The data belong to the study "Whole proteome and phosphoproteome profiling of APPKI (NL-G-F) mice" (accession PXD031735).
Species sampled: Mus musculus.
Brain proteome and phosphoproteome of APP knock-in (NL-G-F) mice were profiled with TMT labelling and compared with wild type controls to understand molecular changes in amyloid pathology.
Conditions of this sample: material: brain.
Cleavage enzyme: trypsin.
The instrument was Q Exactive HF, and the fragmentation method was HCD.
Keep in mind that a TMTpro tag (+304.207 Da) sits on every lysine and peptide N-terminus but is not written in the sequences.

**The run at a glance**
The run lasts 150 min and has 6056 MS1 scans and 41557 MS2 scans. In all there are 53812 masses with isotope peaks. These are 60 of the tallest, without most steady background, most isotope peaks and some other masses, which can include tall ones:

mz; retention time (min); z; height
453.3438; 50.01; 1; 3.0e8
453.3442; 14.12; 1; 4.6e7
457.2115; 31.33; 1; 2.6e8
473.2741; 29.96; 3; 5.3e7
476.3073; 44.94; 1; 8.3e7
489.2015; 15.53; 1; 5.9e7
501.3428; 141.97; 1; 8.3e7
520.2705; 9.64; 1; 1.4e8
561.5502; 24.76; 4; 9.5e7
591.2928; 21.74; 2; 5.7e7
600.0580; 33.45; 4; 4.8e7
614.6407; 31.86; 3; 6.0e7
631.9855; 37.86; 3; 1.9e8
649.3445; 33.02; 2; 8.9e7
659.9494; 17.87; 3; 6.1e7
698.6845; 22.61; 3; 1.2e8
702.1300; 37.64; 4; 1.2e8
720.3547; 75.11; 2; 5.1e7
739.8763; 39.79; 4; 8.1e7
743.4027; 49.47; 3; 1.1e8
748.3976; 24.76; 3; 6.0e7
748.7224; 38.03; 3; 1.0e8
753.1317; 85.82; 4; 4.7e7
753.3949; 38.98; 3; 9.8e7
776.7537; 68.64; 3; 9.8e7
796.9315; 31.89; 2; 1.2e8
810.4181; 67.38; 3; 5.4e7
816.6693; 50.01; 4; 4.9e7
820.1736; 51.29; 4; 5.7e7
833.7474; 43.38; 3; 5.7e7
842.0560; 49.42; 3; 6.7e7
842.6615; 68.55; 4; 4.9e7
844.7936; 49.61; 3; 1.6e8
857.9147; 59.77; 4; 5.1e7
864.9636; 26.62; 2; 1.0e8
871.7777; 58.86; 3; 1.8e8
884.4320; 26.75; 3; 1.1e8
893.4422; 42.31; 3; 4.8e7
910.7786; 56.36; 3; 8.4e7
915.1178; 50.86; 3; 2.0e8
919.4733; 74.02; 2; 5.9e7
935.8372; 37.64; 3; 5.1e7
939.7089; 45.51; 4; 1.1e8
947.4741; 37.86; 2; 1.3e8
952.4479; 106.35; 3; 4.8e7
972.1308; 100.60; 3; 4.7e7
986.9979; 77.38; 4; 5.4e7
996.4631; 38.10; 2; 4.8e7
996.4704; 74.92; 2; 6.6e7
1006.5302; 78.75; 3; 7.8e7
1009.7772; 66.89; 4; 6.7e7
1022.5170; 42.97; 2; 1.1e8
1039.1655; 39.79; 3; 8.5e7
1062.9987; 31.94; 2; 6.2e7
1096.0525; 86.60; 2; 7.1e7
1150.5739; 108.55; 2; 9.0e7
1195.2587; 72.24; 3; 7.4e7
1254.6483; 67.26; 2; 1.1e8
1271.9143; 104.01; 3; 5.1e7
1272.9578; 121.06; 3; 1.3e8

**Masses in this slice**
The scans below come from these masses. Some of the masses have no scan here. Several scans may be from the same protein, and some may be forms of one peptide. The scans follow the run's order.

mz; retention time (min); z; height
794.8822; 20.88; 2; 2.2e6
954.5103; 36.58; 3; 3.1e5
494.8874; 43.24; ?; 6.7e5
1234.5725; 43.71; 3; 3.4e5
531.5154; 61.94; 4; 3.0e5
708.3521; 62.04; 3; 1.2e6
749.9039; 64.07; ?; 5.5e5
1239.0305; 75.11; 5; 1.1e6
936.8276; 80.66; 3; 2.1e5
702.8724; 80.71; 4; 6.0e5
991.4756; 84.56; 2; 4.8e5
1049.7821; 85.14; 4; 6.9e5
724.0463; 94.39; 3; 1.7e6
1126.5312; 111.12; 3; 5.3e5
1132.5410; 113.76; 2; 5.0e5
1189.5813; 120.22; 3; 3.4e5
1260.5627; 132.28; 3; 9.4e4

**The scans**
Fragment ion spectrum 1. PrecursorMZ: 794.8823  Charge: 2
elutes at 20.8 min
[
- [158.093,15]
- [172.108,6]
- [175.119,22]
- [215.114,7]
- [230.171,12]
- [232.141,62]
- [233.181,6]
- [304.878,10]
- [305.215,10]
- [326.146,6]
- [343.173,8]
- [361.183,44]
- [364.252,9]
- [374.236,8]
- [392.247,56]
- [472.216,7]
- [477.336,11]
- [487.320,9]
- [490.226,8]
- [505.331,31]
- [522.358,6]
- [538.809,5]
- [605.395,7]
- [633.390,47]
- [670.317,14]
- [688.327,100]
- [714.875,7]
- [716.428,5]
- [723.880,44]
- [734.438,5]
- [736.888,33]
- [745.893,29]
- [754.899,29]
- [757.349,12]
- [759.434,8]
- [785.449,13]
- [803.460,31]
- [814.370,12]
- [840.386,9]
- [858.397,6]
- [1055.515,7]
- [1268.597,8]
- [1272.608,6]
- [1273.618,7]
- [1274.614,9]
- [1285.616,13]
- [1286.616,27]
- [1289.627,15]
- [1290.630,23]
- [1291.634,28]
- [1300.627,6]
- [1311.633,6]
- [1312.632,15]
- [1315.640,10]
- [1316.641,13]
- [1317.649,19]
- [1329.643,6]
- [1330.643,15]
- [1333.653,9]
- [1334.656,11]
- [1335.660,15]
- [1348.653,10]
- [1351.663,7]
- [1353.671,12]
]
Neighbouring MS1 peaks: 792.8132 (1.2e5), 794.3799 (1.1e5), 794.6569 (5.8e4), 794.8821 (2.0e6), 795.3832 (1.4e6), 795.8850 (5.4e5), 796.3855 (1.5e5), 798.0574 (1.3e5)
Match: SIQTS[Phospho]PTEEGR, 0.99
Ion assignments: 158.093 [y1-NH3], 175.119 [y1], 215.114 [y2-NH3], 232.141 [y2], 305.215 [whole tag], 343.173 [y3-H2O], 361.183 [y3], 364.252 [a1], 392.247 [b1], 472.216 [y4-H2O], 477.336 [a2], 487.320 [b2-H2O], 490.226 [y4], 505.331 [b2], 605.395 [a3], 633.390 [b3], 670.317 [y6-H2O], 688.327 [y6], 716.428 [b4-H2O], 734.438 [b4], 745.893 [precursor-H3PO4^2], 757.349 [y7-H3PO4], 803.460 [b5-H3PO4], 858.397 [y8-H3PO4]

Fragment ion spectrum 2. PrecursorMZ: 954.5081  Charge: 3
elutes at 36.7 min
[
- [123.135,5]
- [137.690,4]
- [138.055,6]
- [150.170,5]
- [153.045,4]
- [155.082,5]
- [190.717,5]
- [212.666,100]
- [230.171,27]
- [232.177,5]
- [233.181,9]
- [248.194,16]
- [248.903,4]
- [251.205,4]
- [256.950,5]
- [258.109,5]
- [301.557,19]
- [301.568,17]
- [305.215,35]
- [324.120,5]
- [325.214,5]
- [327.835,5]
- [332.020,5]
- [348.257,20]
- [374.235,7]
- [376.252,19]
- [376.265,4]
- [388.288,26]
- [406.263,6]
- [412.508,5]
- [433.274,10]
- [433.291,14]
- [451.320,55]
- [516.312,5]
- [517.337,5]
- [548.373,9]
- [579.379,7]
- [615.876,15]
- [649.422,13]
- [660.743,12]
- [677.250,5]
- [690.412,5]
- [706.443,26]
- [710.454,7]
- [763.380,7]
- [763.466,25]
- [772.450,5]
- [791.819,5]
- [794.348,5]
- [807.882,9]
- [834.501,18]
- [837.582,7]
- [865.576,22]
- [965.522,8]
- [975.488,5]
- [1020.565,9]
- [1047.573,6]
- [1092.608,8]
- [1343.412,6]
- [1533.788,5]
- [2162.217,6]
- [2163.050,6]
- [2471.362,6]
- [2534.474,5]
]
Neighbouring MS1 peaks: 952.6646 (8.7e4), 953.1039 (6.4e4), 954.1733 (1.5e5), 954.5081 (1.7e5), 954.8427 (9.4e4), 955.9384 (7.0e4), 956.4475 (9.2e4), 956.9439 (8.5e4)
Match: AGKPAQS[Phospho]PSQEAGEAGGPTK with an M+1 precursor, 0.85; AGKPAQS[Phospho]PSQ[Deamidated]EAGEAGGPTK, 0.15
Ion assignments for the first candidate: 258.109 [int(EAG)], 305.215 [whole tag], 325.214 [y3^2], 348.257 [a1], 376.252 [b1], 433.274 [b2], 433.291 [b3^2], 451.320 [y1], 517.337 [b5^2], 615.876 [b7-H3PO4^2], 649.422 [y3], 706.443 [y4], 763.466 [y5], 834.501 [y6], 837.582 [a3], 865.576 [b3], 1020.565 [y8]

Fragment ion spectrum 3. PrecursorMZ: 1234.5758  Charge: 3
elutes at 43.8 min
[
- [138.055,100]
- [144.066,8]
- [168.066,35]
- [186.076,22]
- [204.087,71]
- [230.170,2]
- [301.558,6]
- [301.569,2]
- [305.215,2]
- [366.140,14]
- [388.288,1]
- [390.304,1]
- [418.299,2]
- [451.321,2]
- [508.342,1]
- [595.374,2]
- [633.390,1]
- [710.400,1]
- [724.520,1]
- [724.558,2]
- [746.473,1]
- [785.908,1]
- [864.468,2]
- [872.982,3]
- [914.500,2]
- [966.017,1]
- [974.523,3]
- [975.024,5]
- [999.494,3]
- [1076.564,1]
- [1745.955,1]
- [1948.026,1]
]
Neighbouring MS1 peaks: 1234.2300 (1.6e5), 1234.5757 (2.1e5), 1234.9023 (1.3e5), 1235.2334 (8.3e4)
Match: ITNISSDDSGK with an N-glycan of about 1956 Da, composition not settled, taking the precursor as the M+1 isotope peak, 0.90
Ion assignments: 138.055 [ox HexNAc fragment], 144.066 [ox HexNAc fragment], 168.066 [ox HexNAc-2H2O], 186.076 [ox HexNAc-H2O], 204.087 [ox HexNAc], 305.215 [whole tag], 366.140 [ox HexHexNAc], 390.304 [a1], 418.299 [b1], 451.321 [y1], 508.342 [y2], 595.374 [y3], 633.390 [b3], 710.400 [y4], 746.473 [b4], 872.982 [Y0^2], 974.523 [Y1^2], 975.024 [Y1^2+i], 999.494 [y7], 1948.026 [Y1]

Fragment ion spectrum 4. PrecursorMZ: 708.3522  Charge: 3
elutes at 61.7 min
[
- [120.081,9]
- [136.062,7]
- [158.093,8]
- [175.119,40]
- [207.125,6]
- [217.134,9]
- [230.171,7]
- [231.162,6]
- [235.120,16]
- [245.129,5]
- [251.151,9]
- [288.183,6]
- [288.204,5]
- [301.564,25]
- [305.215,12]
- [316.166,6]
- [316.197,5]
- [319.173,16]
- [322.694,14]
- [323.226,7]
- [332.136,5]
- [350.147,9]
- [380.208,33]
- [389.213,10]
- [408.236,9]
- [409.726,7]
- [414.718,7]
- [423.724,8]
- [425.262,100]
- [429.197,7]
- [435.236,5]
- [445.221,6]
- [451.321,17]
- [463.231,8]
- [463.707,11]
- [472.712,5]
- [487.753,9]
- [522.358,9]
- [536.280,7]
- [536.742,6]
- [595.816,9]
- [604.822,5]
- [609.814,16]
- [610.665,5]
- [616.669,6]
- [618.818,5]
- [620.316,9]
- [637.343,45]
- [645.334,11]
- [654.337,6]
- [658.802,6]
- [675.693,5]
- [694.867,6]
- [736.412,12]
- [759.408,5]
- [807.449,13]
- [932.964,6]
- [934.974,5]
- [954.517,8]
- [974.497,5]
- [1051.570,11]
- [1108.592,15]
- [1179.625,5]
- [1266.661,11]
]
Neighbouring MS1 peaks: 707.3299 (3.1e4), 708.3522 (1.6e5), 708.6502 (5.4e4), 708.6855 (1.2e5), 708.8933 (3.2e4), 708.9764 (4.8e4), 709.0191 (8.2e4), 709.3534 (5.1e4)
Match: RNS[Phospho]DSAGPFAVPDHLR, 0.99
Ion assignments: 120.081 [imm. F], 158.093 [y1-NH3], 175.119 [y1], 217.134 [int(PF-CO)], 231.162 [b1^2], 245.129 [int(PF)], 251.151 [int(HL)], 288.183 [b2^2], 288.204 [y2], 305.215 [whole tag], 316.166 [int(PFA)], 319.173 [y5^2], 322.694 [b3-H3PO4^2], 350.147 [int(PDH)], 380.208 [b4-H3PO4^2], 408.236 [y3-NH3], 423.724 [b5-H3PO4^2], 425.262 [y3], 429.197 [b4^2], 463.231 [int(PDHL)], 463.707 [b5-H2O^2], 472.712 [b5^2], 487.753 [b7-H3PO4^2], 536.280 [b8-H3PO4^2], 536.742 [b7^2], 609.814 [b9-H3PO4^2], 620.316 [y5-NH3], 637.343 [y5], 645.334 [b10-H3PO4^2], 658.802 [b9^2], 675.693 [precursor-H3PO4^3], 694.867 [b11-H3PO4^2], 736.412 [y6], 759.408 [b4-H3PO4], 807.449 [y7], 954.517 [y8], 974.497 [b7-H3PO4], 1051.570 [y9], 1108.592 [y10], 1179.625 [y11], 1266.661 [y12]

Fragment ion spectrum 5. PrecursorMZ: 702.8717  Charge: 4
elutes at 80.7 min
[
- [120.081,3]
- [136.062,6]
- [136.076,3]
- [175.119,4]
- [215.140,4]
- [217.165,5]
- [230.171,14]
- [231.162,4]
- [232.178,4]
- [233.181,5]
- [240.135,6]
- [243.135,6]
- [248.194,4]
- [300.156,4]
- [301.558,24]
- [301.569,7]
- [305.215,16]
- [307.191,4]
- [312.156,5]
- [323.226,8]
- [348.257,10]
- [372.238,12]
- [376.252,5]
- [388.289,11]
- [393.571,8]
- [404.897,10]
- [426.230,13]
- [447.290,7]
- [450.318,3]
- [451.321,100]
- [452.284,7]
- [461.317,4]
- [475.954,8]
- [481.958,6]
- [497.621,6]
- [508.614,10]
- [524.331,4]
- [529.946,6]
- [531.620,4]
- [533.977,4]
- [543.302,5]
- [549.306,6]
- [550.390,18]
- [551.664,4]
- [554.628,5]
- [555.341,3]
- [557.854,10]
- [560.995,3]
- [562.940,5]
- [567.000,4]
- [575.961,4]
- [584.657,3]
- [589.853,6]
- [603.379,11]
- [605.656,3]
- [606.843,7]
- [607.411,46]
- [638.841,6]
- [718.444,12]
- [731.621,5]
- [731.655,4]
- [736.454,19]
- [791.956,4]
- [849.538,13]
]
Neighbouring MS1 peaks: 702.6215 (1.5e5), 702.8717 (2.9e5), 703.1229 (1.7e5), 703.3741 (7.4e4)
Match: RM[Oxidation]S[Phospho]KS[Phospho]PVDSSVLEGVK with an M+1 precursor, 0.90
Ion assignments: 231.162 [b1^2], 300.156 [int(LEG)], 305.215 [whole tag], 312.156 [int(PVD)], 451.321 [y1], 461.317 [b1], 550.390 [y2], 555.341 [b4-H3PO4^2], 607.411 [y3], 638.841 [b5-H3PO4^2], 718.444 [y4-H2O], 736.454 [y4], 849.538 [y5]

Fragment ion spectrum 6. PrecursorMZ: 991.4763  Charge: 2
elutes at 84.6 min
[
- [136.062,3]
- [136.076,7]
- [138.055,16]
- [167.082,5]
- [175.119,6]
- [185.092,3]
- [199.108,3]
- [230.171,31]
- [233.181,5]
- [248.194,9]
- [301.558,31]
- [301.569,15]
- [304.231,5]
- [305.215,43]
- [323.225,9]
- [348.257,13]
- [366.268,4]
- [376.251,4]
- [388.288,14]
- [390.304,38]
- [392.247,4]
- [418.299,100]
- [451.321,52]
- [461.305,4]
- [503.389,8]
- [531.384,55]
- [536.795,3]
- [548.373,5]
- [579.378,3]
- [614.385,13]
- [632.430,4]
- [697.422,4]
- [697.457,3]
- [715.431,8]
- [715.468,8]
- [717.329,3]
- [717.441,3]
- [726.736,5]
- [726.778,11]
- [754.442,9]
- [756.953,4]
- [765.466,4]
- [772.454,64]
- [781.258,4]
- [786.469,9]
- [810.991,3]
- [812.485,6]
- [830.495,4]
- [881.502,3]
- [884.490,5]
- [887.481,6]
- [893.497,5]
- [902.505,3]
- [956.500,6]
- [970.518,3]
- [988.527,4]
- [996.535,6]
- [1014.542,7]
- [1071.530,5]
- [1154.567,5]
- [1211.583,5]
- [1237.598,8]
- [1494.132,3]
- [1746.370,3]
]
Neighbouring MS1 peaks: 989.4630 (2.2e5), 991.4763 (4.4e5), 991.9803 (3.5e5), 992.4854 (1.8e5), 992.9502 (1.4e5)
Match: LITT[Phospho]DS[Phospho]DGTYK, 0.98
Ion assignments: 136.076 [imm. Y], 305.215 [whole tag], 390.304 [a1], 418.299 [b1], 451.321 [y1], 503.389 [a2], 531.384 [b2], 614.385 [y2], 632.430 [b3], 697.422 [y3-H2O], 715.431 [y3], 715.468 [b4-H3PO4], 754.442 [y4-H2O], 772.454 [y4], 830.495 [b5-H3PO4], 887.481 [y5], 956.500 [y6-H3PO4], 1071.530 [y7-H3PO4]

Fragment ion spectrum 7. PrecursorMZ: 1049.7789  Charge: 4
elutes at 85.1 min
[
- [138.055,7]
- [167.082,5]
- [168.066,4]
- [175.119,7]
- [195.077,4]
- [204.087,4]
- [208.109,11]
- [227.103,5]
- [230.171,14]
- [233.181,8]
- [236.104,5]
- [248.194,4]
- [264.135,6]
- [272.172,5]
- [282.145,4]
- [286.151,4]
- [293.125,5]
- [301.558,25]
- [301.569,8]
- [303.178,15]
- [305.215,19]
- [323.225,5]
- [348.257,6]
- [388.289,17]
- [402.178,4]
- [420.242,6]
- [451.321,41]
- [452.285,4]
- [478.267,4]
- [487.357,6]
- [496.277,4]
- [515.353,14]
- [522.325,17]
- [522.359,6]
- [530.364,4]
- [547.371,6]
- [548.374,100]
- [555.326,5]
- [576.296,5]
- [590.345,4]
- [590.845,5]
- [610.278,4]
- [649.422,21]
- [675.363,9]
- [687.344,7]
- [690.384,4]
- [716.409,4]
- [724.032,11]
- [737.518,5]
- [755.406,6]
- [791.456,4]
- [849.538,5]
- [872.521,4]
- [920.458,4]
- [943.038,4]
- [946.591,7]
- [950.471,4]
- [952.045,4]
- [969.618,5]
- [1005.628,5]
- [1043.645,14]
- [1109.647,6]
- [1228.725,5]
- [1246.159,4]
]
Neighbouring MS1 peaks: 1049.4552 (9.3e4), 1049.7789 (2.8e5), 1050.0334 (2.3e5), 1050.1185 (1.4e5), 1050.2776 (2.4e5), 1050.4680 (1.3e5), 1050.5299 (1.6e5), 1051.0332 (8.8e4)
Match: KNEEAAEEGFKDTESS[Phospho]PGSS[Phospho]PPSLTPK, 0.45; KNEEAAEEGFKDTES[Phospho]SPGSS[Phospho]PPSLTPK, 0.10; KNEEAAEEGFKDTESSPGS[Phospho]S[Phospho]PPSLTPK, 0.10; KNEEAAEEGFKDTES[Phospho]S[Phospho]PGSSPPSLTPK, 0.10
Ion assignments for the first candidate: 264.135 [int(PPS-H2O)], 282.145 [int(PPS)], 305.215 [whole tag], 451.321 [y1], 496.277 [int(PPSLT)], 522.325 [y7^2], 530.364 [y2-H2O], 548.374 [y2], 555.326 [b4^2], 590.845 [b5^2], 649.422 [y3], 737.518 [b1], 755.406 [b8^2], 849.538 [y5], 946.591 [y6], 1043.645 [y7], 1109.647 [b4], 1246.159 [b14^2]

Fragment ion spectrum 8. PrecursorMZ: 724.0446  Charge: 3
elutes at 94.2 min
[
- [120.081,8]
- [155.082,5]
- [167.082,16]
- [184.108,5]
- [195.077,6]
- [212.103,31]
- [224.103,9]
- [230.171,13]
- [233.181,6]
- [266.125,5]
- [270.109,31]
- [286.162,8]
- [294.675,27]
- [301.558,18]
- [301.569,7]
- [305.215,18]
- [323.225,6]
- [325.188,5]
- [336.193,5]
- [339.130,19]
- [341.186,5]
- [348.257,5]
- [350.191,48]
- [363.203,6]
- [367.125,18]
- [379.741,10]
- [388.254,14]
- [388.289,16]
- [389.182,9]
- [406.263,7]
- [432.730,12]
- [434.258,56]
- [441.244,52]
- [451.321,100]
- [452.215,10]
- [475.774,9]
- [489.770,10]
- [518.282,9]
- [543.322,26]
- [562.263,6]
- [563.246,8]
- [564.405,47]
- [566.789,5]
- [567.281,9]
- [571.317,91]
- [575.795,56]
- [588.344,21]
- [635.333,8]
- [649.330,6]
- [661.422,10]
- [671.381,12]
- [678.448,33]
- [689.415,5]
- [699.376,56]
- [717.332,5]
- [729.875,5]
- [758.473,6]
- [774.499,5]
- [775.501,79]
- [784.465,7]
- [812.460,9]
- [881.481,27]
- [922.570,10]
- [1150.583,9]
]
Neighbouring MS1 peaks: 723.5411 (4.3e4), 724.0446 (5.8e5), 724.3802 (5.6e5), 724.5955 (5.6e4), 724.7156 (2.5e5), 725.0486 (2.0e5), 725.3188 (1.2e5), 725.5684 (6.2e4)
Match: EHQIS[Phospho]PGDFPNLK, 0.99
Ion assignments: 120.081 [imm. F], 155.082 [int(PG)], 184.108 [int(PN-CO)], 212.103 [int(PN)], 266.125 [int(HQ)], 270.109 [int(PGD)], 286.162 [b2^2], 305.215 [whole tag], 325.188 [int(PNL)], 341.186 [b3-H2O^2], 350.191 [b3^2], 379.741 [y4-NH3^2], 388.254 [y4^2], 406.263 [a1], 434.258 [b1], 441.244 [b5-H3PO4^2], 451.321 [y1], 489.770 [b6-H3PO4^2], 518.282 [b7-H3PO4^2], 543.322 [a2], 564.405 [y2], 571.317 [b2], 575.795 [b8-H3PO4^2], 649.330 [b9-H3PO4^2], 661.422 [y3-NH3], 671.381 [a3], 678.448 [y3], 699.376 [b3], 758.473 [y4-NH3], 775.501 [y4], 784.465 [a4], 812.460 [b4], 881.481 [b5-H3PO4], 922.570 [y5], 1150.583 [b8-H3PO4]

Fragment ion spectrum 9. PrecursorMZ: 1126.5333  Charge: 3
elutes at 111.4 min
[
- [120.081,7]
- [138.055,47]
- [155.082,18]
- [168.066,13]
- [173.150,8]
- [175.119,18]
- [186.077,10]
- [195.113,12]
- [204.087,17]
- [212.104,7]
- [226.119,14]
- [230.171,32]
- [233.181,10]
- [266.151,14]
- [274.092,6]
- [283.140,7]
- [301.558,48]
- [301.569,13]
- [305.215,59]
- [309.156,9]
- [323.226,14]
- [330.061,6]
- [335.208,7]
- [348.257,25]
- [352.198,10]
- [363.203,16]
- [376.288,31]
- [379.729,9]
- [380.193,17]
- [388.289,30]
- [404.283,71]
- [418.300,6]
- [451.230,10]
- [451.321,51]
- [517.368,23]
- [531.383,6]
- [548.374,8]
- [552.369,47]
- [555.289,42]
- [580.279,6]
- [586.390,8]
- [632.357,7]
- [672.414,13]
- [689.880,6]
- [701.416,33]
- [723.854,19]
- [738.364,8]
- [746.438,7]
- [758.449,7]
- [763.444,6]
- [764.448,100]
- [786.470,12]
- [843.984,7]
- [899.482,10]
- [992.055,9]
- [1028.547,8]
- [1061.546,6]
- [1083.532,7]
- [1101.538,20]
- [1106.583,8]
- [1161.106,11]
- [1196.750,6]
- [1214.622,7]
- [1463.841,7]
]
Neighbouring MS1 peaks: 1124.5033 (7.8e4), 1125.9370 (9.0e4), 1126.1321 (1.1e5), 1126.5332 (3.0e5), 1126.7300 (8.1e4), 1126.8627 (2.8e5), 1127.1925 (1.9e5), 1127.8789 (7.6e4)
Match: VIS[Phospho]DS[Phospho]ESDIGGS[Phospho]DVEFKPDTK, 0.45; VIS[Phospho]DSES[Phospho]DIGGS[Phospho]DVEFKPDTK, 0.35; VIS[Phospho]DS[Phospho]ES[Phospho]DIGGSDVEFKPDTK, 0.15; VISDS[Phospho]ES[Phospho]DIGGS[Phospho]DVEFKPDTK, 0.05
Ion assignments for the first candidate: 120.081 [imm. F], 305.215 [whole tag], 376.288 [a1], 404.283 [b1], 451.321 [y1], 517.368 [b2], 552.369 [y2], 586.390 [b3-H3PO4], 672.414 [y6^2], 701.416 [b4-H3PO4], 746.438 [y4-H2O], 764.448 [y4], 786.470 [y8^2], 843.984 [y9^2], 992.055 [y13-H3PO4^2], 1196.750 [y5]

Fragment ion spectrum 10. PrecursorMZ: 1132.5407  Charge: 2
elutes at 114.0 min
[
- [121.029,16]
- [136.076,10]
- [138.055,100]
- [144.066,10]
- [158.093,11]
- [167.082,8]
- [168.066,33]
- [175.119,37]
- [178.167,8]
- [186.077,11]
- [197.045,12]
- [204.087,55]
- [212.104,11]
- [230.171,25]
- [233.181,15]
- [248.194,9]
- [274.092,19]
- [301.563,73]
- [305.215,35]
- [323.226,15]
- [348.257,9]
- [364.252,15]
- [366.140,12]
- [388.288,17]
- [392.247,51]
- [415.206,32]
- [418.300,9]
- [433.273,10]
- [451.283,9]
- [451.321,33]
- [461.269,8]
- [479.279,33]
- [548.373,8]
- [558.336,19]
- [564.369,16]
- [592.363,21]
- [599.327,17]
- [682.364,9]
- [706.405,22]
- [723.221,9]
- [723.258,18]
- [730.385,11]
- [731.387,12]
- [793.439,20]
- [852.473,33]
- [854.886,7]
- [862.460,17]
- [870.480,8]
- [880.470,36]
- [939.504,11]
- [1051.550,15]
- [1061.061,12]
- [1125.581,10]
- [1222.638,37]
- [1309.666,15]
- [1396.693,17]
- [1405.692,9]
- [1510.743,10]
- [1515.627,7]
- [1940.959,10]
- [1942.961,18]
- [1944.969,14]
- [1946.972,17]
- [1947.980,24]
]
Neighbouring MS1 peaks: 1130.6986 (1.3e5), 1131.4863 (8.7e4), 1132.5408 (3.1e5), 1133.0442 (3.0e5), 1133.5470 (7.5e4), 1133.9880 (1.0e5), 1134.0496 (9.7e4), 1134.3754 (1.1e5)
Match: SSLNSSPWSGLM[Oxidation]ALGNS[Phospho]R, 0.99
Ion assignments: 158.093 [y1-NH3], 175.119 [y1], 305.215 [whole tag], 364.252 [a1], 392.247 [b1], 415.206 [y4-H3PO4], 451.283 [a2], 461.269 [b2-H2O], 479.279 [b2], 564.369 [a3], 592.363 [b3], 599.327 [y6-H3PO4], 706.405 [b4], 793.439 [b5], 852.473 [a6], 862.460 [b6-H2O], 880.470 [b6]

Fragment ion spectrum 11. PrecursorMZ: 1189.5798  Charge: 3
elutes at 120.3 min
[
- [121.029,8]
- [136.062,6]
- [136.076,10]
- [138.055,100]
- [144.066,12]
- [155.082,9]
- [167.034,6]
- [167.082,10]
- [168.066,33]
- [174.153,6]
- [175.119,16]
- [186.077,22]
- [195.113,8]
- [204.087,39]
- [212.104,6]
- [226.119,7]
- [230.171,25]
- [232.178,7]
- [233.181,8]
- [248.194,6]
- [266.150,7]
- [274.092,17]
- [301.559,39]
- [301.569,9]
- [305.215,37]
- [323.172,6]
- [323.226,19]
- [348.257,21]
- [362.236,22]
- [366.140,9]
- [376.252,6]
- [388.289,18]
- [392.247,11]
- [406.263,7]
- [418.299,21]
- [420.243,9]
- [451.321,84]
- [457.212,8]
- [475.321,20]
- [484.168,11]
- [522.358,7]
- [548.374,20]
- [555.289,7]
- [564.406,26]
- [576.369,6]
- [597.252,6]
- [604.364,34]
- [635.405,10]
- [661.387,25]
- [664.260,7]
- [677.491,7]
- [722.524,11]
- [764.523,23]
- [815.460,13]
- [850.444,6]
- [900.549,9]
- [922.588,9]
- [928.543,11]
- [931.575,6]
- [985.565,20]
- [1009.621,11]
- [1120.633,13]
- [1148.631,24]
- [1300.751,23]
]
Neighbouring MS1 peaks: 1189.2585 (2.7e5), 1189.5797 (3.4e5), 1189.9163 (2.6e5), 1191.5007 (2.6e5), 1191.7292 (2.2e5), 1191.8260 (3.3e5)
Match: GLQ[Deamidated]GPGLGY[Phospho]PT[Phospho]SSTEDLQPGHSSASLIK, 0.90
Ion assignments: 136.076 [imm. Y], 212.104 [int(GPG)], 305.215 [whole tag], 362.236 [b1], 451.321 [y1], 475.321 [b2], 564.406 [y2], 576.369 [a3], 604.364 [b3], 661.387 [b4], 677.491 [y3], 764.523 [y4], 815.460 [b6], 900.549 [a7], 922.588 [y6], 928.543 [b7], 985.565 [b8], 1009.621 [y7], 1300.751 [y10]

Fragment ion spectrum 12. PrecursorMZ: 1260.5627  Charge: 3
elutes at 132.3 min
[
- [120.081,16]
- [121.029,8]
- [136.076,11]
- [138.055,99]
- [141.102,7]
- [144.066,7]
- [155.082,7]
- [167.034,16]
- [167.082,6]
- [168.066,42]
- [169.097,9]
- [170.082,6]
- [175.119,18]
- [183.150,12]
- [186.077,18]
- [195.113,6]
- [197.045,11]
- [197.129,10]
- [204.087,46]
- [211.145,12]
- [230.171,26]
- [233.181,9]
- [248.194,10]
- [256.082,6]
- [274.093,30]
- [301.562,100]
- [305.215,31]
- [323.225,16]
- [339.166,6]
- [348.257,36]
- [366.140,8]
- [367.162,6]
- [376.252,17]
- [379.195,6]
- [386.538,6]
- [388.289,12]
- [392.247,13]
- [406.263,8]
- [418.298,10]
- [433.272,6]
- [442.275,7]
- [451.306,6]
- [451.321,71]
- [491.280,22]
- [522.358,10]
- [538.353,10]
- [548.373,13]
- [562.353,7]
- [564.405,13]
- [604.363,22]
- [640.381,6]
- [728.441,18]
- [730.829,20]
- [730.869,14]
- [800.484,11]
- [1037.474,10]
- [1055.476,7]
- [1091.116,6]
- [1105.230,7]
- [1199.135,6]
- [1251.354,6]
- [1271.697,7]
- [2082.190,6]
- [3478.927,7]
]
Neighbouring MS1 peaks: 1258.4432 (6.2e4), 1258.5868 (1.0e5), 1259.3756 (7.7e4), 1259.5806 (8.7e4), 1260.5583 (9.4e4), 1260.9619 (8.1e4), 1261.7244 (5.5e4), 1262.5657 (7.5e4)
Match: no confident match

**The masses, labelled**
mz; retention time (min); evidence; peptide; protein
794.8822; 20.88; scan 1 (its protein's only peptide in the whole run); SIQTS[Phospho]PTEEGR; Fmn2 (rests on one peptide)
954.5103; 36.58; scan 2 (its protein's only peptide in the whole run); AGKPAQS[Phospho]PSQEAGEAGGPTK with an M+1 precursor; Abl1 (rests on one peptide)
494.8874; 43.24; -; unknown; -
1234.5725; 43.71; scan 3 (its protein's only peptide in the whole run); ITNISSDDSGK, glycosylated (about 1956 Da of glycan, composition uncertain), taking the precursor as the M+1 isotope peak; Ntrk2 (rests on one peptide)
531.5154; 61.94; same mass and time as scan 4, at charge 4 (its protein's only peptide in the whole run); RNS[Phospho]DSAGPFAVPDHLR; Ttc3 (rests on one peptide)
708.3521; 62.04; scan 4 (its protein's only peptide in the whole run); RNS[Phospho]DSAGPFAVPDHLR; Ttc3 (rests on one peptide)
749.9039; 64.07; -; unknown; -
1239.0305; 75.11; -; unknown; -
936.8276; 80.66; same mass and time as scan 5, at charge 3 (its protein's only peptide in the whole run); RM[Oxidation]S[Phospho]KS[Phospho]PVDSSVLEGVK with an M+1 precursor; Pex5l (rests on one peptide)
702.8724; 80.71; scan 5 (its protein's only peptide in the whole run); RM[Oxidation]S[Phospho]KS[Phospho]PVDSSVLEGVK with an M+1 precursor; Pex5l (rests on one peptide)
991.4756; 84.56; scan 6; LITT[Phospho]DS[Phospho]DGTYK; Kiaa1549
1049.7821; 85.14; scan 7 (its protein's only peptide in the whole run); KNEEAAEEGFKDTESS[Phospho]PGSS[Phospho]PPSLTPK (only a guess); Abl1, if the peptide is right (rests on one peptide)
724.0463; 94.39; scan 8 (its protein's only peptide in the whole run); EHQIS[Phospho]PGDFPNLK; Ehd3 (rests on one peptide)
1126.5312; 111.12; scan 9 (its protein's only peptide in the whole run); VIS[Phospho]DS[Phospho]ESDIGGS[Phospho]DVEFKPDTK (site uncertain); Msh6 (rests on one peptide)
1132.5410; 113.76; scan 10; SSLNSSPWSGLM[Oxidation]ALGNS[Phospho]R; Stt3b
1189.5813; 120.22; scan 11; GLQ[Deamidated]GPGLGY[Phospho]PT[Phospho]SSTEDLQPGHSSASLIK; Kiaa1549
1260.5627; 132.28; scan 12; unknown; -

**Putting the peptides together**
- Scans 6 and 11: 2 peptides of UPF0606 protein KIAA1549 (Kiaa1549, Q68FD9). These scans cover residues 1608-1618 and 1892-1919 of its 1940 residues.